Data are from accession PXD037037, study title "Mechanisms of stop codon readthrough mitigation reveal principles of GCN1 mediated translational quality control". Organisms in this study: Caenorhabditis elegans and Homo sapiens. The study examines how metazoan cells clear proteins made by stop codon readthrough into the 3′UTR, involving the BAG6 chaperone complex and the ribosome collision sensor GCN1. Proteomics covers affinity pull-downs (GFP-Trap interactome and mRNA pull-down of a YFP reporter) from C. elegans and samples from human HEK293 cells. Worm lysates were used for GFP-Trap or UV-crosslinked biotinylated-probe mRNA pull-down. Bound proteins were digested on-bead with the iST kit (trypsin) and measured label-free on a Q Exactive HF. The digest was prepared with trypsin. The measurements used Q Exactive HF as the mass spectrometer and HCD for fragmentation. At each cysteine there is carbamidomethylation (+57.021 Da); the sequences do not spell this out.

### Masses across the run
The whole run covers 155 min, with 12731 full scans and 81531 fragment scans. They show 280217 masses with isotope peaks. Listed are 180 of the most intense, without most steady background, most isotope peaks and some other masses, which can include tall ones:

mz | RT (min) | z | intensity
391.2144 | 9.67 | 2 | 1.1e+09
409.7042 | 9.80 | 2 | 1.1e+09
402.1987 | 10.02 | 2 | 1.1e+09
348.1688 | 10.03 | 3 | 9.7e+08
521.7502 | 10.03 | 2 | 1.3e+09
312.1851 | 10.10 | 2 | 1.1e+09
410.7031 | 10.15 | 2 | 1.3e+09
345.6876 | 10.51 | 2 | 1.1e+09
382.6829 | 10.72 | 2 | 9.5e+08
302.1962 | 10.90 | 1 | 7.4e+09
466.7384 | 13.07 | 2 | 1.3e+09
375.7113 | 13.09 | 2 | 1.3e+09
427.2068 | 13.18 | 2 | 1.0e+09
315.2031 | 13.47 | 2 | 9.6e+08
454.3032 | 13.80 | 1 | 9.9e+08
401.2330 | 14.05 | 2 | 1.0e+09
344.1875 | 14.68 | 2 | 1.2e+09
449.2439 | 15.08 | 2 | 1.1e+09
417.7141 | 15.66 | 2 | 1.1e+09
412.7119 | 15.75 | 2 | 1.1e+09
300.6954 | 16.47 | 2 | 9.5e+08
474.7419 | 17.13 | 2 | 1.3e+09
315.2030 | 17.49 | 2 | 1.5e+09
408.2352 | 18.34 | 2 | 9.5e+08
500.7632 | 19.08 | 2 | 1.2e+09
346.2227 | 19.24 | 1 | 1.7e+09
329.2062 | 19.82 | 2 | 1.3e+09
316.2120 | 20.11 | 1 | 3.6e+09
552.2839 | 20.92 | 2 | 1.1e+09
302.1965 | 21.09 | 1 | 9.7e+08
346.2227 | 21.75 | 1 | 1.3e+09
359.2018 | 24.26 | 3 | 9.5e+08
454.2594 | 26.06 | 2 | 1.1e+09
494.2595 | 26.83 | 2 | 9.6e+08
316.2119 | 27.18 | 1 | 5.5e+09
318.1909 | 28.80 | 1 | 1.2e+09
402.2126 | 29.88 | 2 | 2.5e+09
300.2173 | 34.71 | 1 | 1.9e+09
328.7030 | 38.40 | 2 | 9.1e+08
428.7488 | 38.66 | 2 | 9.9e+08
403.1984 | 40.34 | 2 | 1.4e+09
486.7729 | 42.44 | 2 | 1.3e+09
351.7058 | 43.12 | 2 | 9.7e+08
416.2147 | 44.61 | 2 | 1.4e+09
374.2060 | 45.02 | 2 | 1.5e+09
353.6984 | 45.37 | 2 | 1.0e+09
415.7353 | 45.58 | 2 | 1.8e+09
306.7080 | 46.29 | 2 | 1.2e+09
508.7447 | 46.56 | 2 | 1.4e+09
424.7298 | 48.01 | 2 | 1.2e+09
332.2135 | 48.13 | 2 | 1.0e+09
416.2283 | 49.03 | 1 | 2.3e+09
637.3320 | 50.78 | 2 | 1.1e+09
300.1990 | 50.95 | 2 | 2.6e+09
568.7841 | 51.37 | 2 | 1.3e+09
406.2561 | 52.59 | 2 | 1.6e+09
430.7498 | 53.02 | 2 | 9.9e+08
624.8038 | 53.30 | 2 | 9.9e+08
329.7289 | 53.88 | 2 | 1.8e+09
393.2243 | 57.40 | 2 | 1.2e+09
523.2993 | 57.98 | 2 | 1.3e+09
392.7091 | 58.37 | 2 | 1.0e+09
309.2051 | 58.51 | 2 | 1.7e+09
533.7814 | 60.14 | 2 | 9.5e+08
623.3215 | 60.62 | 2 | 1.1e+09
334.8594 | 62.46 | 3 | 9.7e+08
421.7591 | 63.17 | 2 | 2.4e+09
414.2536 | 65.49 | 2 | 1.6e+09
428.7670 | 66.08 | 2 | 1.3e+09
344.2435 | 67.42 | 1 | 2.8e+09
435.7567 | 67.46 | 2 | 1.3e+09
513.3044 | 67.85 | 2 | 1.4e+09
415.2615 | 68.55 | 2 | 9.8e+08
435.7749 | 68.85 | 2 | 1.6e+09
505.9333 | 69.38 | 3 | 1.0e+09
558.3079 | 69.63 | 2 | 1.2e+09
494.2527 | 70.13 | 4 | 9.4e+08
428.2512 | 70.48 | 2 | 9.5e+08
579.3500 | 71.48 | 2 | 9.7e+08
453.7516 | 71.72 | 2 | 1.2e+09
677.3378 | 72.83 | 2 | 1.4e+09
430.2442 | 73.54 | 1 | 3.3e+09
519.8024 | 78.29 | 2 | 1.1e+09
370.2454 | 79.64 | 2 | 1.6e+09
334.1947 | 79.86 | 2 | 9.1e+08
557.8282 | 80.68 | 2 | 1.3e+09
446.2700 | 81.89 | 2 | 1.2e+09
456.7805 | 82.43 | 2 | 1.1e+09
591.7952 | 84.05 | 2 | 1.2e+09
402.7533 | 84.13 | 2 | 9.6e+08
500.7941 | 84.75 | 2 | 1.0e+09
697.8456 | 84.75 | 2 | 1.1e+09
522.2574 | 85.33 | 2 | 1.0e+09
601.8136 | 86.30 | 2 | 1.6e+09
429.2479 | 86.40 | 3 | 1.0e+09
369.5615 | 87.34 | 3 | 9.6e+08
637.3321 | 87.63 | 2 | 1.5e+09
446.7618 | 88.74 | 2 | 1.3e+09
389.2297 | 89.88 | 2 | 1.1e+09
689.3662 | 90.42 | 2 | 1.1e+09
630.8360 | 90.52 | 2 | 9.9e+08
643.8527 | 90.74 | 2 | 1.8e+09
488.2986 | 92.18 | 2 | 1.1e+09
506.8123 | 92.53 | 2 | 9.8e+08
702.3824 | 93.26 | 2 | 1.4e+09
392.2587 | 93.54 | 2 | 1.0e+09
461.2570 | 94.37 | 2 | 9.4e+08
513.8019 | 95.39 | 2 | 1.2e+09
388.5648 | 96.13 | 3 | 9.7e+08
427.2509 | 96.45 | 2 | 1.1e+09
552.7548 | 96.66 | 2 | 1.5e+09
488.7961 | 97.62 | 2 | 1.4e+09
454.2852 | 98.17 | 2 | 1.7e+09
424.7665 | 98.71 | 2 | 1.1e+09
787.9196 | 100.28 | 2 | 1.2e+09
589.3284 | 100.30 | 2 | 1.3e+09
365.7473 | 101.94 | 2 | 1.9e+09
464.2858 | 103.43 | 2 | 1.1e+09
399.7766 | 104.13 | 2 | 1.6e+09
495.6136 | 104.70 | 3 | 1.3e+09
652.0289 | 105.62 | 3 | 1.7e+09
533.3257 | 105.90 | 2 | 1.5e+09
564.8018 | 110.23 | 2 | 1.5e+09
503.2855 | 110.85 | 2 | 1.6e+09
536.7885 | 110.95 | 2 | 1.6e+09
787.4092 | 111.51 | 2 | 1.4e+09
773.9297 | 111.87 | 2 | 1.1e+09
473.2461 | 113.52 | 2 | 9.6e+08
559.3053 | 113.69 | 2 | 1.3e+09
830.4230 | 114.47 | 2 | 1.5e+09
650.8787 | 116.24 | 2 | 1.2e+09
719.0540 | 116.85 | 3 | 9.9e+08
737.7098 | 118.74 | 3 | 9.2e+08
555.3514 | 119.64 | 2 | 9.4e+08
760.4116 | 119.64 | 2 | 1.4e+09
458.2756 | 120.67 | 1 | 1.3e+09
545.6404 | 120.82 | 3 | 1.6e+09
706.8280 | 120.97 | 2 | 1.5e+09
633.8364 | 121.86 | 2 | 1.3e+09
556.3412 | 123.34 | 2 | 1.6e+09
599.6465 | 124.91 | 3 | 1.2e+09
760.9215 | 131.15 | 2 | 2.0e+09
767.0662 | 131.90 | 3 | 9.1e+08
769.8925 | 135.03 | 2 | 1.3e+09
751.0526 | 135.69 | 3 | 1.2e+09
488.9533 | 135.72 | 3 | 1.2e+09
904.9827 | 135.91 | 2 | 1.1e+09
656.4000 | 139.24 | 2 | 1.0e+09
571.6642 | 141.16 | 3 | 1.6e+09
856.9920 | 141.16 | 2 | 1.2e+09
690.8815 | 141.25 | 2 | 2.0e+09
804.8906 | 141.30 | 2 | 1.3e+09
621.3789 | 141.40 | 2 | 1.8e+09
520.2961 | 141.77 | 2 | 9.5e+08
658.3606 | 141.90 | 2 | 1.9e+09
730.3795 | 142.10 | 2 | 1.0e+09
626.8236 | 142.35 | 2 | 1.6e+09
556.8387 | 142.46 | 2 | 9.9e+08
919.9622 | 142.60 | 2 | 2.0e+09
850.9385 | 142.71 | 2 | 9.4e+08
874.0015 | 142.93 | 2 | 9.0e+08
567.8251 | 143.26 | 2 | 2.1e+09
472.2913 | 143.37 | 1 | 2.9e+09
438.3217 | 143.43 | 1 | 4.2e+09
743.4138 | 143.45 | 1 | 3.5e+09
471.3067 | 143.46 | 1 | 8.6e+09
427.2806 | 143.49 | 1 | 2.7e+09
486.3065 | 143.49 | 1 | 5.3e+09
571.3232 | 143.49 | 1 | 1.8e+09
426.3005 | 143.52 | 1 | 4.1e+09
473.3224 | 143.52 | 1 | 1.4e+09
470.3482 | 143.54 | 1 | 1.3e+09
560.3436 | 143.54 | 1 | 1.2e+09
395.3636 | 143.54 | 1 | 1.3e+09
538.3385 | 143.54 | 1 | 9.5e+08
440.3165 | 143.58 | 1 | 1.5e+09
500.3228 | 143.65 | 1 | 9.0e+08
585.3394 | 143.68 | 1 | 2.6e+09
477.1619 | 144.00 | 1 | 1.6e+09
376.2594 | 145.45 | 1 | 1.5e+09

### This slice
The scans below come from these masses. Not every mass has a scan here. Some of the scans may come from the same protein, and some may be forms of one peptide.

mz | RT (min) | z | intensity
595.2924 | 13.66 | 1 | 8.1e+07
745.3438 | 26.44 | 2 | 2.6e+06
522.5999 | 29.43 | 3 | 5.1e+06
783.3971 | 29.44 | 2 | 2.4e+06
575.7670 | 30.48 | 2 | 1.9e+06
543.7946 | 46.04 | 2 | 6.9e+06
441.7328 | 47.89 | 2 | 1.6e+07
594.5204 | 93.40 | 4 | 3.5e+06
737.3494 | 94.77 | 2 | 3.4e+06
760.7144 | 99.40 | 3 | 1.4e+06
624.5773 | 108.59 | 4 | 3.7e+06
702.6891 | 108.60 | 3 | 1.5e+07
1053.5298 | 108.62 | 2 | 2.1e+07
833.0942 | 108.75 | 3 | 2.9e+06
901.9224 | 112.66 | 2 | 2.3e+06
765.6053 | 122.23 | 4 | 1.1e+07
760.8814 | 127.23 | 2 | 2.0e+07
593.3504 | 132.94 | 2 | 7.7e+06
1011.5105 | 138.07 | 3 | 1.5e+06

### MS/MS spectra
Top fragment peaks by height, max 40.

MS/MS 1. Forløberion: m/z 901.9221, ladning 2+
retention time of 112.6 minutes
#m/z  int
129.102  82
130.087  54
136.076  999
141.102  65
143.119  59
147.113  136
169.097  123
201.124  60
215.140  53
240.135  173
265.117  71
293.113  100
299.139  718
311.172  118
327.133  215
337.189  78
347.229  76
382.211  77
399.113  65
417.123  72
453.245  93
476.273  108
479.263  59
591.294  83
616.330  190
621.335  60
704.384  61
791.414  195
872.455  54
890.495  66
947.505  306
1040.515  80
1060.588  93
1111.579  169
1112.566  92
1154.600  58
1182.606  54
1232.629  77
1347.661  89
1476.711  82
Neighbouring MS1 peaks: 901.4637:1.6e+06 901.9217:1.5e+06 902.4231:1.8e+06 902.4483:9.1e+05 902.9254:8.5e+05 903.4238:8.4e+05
Matched peaks:
y1+	147.113
y3+	347.229
y4+	476.273
y5+	591.294
y6+	704.384
y7+	791.414
y9+	947.505
y10+	1060.588
y12+	1232.629
y13+	1347.661
y14+	1476.711
b2+	327.133
y1-H2O+	129.102
y1-NH3+	130.087
a2+	299.139
int. SL	201.124
int. YE-CO	265.117
int. YE	293.113
int. EDGD	417.123
immonium Y	136.076
Peptide matches: {"YYEDGDIGVSLDETVK": 0.99}

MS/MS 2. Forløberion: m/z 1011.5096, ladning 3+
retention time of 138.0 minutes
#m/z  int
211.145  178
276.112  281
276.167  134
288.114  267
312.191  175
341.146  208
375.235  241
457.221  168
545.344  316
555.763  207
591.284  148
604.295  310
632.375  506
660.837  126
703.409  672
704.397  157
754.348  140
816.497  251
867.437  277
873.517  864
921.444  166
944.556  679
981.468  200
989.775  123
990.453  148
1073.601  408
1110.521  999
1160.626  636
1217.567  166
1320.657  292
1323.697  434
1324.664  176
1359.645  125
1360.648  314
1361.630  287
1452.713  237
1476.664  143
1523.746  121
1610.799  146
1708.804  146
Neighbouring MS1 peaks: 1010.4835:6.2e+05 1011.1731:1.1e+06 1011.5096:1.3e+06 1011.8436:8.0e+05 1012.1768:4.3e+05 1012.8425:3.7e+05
Matched peaks:
y2+	276.167
y3+	375.235
y5+	545.344
y6+	632.375
y7+	703.409
y8+	816.497
y9+	873.517
y10+	944.556
y11+	1073.601
y12+	1160.626
y13+	1323.697
y14+	1452.713
y15+	1523.746
y16+	1610.799
b4+	457.221
b7+	754.348
b8+	867.437
b9+	981.468
b10+	1110.521
b10++	555.763
b11++	604.295
b12+	1320.657
b12++	660.837
b16+	1708.804
int. PL	211.145
int. PLT	312.191
int. NEP	341.146
Peptide matches: {"VGYHPEAINEPLTSAEYSEAGLASGIVTR picked at isotope +1": 0.99}

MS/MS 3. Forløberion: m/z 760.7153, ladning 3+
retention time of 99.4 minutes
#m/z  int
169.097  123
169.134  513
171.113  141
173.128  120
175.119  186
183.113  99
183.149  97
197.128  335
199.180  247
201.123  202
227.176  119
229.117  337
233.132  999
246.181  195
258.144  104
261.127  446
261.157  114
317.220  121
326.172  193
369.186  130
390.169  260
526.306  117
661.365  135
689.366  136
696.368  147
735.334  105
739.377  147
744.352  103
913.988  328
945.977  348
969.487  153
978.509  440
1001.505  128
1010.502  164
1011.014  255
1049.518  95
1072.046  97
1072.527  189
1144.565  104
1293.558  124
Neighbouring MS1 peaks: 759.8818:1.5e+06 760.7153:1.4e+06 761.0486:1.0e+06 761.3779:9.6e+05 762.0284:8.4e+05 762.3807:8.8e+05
Matched peaks:
y2+	246.181
y3+	317.220
y9+	1049.518
y17++	945.977
y18++	1010.502
b2+	261.127
b3+	390.169
y17-CH4SO++	913.988
y18-CH4SO++	978.509
y18-H2O++	1001.505
b2-CH4SO+	197.128
b3-CH4SO+	326.172
a2+	233.132
precursor-CH4SO+++	739.377
Peptide matches: {"M[Oxidation]LEGEETRVGLTQM[Oxidation]VEQAVK": 0.90}

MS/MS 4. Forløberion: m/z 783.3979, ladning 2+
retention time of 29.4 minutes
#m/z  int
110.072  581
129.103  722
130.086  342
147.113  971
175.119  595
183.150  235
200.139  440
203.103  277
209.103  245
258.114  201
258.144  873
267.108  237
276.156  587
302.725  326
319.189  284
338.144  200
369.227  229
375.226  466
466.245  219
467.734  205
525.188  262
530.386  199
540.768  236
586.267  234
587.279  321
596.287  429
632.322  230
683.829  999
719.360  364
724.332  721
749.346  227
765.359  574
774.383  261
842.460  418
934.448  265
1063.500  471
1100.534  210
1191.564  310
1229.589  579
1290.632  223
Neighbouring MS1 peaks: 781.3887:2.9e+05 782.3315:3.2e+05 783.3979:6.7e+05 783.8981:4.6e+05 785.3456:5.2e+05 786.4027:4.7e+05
Matched peaks:
y1+	147.113
y2+	276.156
y3+	375.226
y5+	632.322
y7+	842.460
y9+	1100.534
y10+	1229.589
y11++	683.829
b2+	200.139
b4+	466.245
b6+	724.332
b8+	934.448
b8++	467.734
b9+	1063.500
b10+	1191.564
b10++	596.287
b11+	1290.632
y1-H2O+	129.103
y1-NH3+	130.086
y2-H2O+	258.144
b3-H2O+	319.189
b10-H2O++	587.279
precursor-H2O++	774.383
int. AH	209.103
int. HE	267.108
int. AHE	338.144
immonium H	110.072
Peptide matches: {"KAHEEEPIEQVEK": 0.99}

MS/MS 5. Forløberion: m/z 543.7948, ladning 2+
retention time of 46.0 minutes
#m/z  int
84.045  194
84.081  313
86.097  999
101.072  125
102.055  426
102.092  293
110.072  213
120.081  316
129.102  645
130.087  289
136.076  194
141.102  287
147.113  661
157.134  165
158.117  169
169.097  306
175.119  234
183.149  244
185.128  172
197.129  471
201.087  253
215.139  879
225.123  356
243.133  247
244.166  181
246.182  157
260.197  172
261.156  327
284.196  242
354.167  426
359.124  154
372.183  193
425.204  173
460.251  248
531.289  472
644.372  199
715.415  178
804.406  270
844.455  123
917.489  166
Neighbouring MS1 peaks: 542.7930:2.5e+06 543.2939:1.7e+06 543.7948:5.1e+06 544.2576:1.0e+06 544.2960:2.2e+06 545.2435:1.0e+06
Matched peaks:
y1+	147.113
y2+	261.156
y4+	460.251
y5+	531.289
y6+	644.372
y7+	715.415
y8+	844.455
b2+	243.133
b3+	372.183
y1-H2O+	129.102
y1-NH3+	130.087
b2-H2O+	225.123
b3-H2O+	354.167
b4-H2O+	425.204
a1+	102.055
a2+	215.139
int. AI-CO	157.134
int. AI	185.128
int. EA	201.087
immonium E-H2O	84.045
immonium K-NH3	84.081
immonium L/I	86.097
immonium Q	101.072
Peptide matches: {"ELEAIAAQNK": 0.99}

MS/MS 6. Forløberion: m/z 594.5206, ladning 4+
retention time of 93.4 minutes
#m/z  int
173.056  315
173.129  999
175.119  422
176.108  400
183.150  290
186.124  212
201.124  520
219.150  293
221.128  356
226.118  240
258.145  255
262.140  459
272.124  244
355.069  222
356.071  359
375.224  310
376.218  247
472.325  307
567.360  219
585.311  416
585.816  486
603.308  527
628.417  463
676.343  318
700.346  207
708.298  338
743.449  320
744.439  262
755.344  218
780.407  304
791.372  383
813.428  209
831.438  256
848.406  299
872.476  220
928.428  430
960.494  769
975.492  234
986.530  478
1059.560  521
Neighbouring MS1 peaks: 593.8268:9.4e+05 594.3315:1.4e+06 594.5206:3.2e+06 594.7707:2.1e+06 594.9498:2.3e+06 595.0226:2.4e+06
Matched peaks:
y3+	376.218
y5+	676.343
y5+++	226.118
y6+	791.372
y7+	928.428
y12++	755.344
y14++	848.406
b2+	173.056
b3+	272.124
y2-NH3+	258.145
Peptide matches: {"GDVFTCSVMHEALHN[Deamidated]HYTQK": 0.90}

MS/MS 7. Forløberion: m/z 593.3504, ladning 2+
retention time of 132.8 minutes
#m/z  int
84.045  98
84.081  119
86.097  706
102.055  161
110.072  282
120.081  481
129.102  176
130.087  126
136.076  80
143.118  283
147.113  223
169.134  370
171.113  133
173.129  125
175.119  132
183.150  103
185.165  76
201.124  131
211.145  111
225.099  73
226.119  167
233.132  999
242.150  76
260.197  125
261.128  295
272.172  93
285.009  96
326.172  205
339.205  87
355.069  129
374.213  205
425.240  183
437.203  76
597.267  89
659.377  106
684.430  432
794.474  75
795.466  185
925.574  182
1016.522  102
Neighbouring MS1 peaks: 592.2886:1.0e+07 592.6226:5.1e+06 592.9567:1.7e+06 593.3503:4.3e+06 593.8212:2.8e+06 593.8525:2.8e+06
Matched peaks:
y1+	147.113
y2+	260.197
y6+	684.430
y8+	925.574
b2+	261.128
b3+	374.213
y1-H2O+	129.102
y1-NH3+	130.087
y7-H2O+	794.474
y7-NH3+	795.466
a2+	233.132
int. PL-CO	183.150
int. PL	211.145
int. QP	226.119
int. IQ	242.150
int. PLD	326.172
int. IQP	339.205
int. PLDV	425.240
immonium Q-NH3	84.045
immonium K-NH3	84.081
immonium L/I	86.097
Peptide matches: {"M[Oxidation]IIQPLDVLK": 0.99}

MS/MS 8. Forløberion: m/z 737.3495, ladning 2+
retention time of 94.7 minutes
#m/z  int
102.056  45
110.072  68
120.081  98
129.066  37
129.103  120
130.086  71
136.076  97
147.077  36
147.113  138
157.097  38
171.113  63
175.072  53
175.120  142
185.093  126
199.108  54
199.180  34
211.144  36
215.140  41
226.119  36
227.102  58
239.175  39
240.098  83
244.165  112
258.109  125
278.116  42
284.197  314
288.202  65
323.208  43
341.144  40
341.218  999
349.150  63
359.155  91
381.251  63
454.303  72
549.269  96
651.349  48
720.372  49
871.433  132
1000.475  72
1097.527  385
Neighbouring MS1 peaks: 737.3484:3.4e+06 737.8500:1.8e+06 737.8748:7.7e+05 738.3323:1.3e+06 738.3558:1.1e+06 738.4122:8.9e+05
Matched peaks:
y1+	175.120
y2+	288.202
y5+	651.349
y7+	871.433
y8+	1000.475
y9+	1097.527
y9++	549.269
b2+	175.072
b3-H2O+	258.109
b4-H2O+	359.155
a2+	147.077
immonium E	102.056
immonium F	120.081
immonium Y	136.076
Peptide matches: {"SSTTPEGYSFELR": 0.99}

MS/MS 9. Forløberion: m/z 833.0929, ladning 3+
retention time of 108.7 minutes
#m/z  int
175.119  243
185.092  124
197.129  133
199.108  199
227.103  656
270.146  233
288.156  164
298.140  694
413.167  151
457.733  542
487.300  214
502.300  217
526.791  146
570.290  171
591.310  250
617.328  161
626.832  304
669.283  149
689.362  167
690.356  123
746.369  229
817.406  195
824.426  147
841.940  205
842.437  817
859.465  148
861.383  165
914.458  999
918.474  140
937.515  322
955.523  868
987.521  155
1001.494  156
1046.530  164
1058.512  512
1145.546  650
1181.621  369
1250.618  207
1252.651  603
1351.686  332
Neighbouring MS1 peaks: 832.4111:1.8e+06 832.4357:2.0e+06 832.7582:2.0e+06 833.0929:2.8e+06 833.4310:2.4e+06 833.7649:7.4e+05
Matched peaks:
y1+	175.119
y7+	859.465
y8+	987.521
b3+	288.156
b3-H2O+	270.146
b13-H2O++	746.369
Peptide matches: {"SSLFLQHPVFN[Deamidated]THQSEQQLVR picked at isotope +1": 0.60, "SSLFLQ[Deamidated]HPVFNTHQSEQQLVR picked at isotope +1": 0.15, "something unlisted": 0.25}

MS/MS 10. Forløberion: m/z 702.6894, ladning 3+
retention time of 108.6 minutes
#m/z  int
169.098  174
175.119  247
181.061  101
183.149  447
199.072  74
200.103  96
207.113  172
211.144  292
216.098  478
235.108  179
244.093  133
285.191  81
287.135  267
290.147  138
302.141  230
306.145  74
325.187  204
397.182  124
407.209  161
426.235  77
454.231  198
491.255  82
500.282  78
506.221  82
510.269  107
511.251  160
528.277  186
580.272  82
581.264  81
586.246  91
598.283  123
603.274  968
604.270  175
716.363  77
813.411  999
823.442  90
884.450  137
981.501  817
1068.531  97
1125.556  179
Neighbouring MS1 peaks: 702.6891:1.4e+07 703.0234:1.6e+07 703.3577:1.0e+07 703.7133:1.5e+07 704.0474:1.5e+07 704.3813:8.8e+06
Matched peaks:
y1+	175.119
y2+	290.147
y4+	506.221
y5+	603.274
y5++	302.141
y6+	716.363
y7+	813.411
y7++	407.209
y8+	884.450
y9++	491.255
y10+	1068.531
b2+	216.098
b3+	287.135
b6+	528.277
b10+	981.501
b12+	1125.556
y5-NH3+	586.246
b2-NH3+	199.072
b5-H2O+	397.182
b6-H2O+	510.269
b6-NH3+	511.251
a6+	500.282
int. PA	169.098
int. LP-CO	183.149
int. QA	200.103
int. LP	211.144
int. NE	244.093
int. PLN	325.187
int. PLNE	454.231
int. PLNEGS	598.283
Peptide matches: {"SQAAGLPLNEGSPAPLPSEDR": 0.99}

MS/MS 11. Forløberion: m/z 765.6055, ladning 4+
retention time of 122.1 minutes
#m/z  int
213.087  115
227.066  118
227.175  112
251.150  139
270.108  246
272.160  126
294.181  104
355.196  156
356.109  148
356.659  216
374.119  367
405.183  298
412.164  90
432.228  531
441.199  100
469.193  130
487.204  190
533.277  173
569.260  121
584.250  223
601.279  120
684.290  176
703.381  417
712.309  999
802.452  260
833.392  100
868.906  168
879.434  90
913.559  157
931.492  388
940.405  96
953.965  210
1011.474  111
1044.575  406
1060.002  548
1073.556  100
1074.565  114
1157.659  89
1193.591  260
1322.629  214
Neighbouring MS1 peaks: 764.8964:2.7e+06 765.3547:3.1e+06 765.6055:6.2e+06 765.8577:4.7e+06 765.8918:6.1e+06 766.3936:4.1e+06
Matched peaks: no assignments
Peptide matches: no peptide assigned

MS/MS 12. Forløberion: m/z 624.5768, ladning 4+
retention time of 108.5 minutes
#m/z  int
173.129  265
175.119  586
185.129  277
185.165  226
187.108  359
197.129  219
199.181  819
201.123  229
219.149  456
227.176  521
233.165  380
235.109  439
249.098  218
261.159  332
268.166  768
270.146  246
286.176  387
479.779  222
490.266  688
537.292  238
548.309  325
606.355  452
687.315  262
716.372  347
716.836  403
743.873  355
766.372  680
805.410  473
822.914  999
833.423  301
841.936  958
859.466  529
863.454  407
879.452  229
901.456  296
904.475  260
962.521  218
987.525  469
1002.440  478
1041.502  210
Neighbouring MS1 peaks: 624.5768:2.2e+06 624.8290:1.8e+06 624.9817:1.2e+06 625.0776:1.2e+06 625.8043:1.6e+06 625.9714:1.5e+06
Matched peaks:
y1+	175.119
y7+	859.466
y8+	987.525
y12++	743.873
y14++	841.936
b5+	548.309
y14-NH3++	833.423
y15-H2O++	901.456
b3-H2O+	270.146
Peptide matches: {"SSLFLQHPVFNTHQSEQQLVR": 0.90}

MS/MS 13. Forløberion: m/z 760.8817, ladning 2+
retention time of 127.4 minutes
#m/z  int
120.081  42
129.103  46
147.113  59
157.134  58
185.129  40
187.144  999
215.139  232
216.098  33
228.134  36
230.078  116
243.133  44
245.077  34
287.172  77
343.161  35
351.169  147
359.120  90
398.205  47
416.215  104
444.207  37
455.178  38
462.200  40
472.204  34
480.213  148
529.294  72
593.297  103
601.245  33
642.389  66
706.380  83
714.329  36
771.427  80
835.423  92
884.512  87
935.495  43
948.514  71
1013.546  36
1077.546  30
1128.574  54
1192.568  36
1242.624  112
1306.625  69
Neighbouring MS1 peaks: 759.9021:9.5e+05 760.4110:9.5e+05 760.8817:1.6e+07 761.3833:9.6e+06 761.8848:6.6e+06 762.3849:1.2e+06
Matched peaks:
y1+	147.113
y3+	351.169
y4+	480.213
y5+	593.297
y6+	706.380
y7+	835.423
y8+	948.514
y9+	1077.546
y10+	1192.568
y11+	1306.625
b2+	215.139
b4+	444.207
y1-H2O+	129.103
y3-CH4SO+	287.172
y4-H2O+	462.200
y5-CH4SO+	529.294
y7-CH4SO+	771.427
y8-CH4SO+	884.512
y9-CH4SO+	1013.546
y10-CH4SO+	1128.574
y11-CH4SO+	1242.624
a2+	187.144
a4+	416.215
int. LN	228.134
int. ND	230.078
int. EL	243.133
int. DE	245.077
int. LND	343.161
int. NDE	359.120
int. LNDE	472.204
Peptide matches: {"TLNDELELIEGM[Oxidation]K": 0.90, "TLNDELEIIEGM[Oxidation]K": 0.05}
Leucine and isoleucine cannot be told apart here.

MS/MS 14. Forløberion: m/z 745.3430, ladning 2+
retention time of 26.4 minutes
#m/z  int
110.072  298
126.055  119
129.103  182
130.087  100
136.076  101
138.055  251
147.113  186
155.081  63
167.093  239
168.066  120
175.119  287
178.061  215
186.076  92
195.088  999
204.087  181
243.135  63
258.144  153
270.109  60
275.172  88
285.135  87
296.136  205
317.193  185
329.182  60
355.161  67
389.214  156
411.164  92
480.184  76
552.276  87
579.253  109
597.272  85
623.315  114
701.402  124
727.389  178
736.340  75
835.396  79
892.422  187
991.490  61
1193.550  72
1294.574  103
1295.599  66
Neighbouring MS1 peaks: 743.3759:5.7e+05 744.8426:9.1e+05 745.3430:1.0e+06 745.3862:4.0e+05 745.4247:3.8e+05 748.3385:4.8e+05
Matched peaks: no assignments
Peptide matches: unassigned

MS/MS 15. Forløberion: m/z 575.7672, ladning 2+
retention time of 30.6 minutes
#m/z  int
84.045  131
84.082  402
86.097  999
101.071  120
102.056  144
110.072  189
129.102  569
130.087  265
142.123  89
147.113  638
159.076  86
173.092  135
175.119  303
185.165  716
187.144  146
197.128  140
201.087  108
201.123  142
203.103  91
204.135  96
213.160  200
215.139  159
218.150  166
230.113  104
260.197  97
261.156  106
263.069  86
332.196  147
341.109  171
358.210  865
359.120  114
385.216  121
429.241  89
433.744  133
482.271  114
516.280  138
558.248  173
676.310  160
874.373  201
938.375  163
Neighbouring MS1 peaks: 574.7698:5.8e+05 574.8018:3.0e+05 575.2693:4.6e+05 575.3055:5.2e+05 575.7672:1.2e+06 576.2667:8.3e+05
Matched peaks:
y1+	147.113
y2+	204.135
y3+	261.156
y4+	358.210
y5+	429.241
y6+	516.280
y7+	676.310
y9+	938.375
b2+	213.160
y1-H2O+	129.102
y1-NH3+	130.087
y9-CH4SO+	874.373
a2+	185.165
int. SA	159.076
int. DM[Oxidation]	263.069
immonium K-NH3	84.082
immonium L/I	86.097
Peptide matches: {"VLDM[Oxidation]CSAPGGK": 0.99}

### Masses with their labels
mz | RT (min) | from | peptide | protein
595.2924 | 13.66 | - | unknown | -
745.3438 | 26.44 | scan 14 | unknown | -
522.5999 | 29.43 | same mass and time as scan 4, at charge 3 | KAHEEEPIEQVEK | nsun-1
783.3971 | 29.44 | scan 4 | KAHEEEPIEQVEK | nsun-1
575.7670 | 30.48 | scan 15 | VLDM[Oxidation]CSAPGGK | nsun-1
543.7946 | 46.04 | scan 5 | ELEAIAAQNK | gldc-1
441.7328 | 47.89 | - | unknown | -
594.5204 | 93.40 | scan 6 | GDVFTCSVMHEALHN[Deamidated]HYTQK | -
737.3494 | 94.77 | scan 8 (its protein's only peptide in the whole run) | SSTTPEGYSFELR | RRM domain-containing protein (Q9TYT7) (rests on one peptide)
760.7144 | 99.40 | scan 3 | M[Oxidation]LEGEETRVGLTQM[Oxidation]VEQAVK | ifb-1
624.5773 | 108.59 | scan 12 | SSLFLQHPVFNTHQSEQQLVR | gldc-1
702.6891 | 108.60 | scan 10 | SQAAGLPLNEGSPAPLPSEDR | mrpl-12
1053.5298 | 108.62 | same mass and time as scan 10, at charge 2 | SQAAGLPLNEGSPAPLPSEDR | mrpl-12
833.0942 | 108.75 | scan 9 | SSLFLQHPVFN[Deamidated]THQSEQQLVR picked at isotope +1 (uncertain) | gldc-1, if the peptide is right
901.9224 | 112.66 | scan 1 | YYEDGDIGVSLDETVK | gldc-1
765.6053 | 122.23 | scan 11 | unknown | -
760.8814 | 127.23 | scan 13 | TLNDELELIEGM[Oxidation]K | hsp-60 (or a close relative)
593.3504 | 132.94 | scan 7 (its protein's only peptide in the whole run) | M[Oxidation]IIQPLDVLK | hpo-12 (rests on one peptide)
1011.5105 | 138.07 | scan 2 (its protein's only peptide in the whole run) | VGYHPEAINEPLTSAEYSEAGLASGIVTR picked at isotope +1 | hpo-12 (rests on one peptide)

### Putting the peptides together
- Scans 1, 5 and 12: 3 peptides of Glycine cleavage system P protein (gldc-1, Q21962). These scans cover residues 86-95, 436-451 and 493-513 of its 979 residues. Scan 9 may belong here too.
- Scans 2 and 7: 2 peptides of Mitochondrial thiamine pyrophosphate carrier (hpo-12, A3QMB9). These scans cover residues 2-40 of its 313 residues.
- Scans 4 and 15: 2 peptides of 26S rRNA (cytosine-C(5))-methyltransferase nsun-1 (nsun-1, Q9TYV5). These scans cover residues 53-65 and 309-319 of its 664 residues.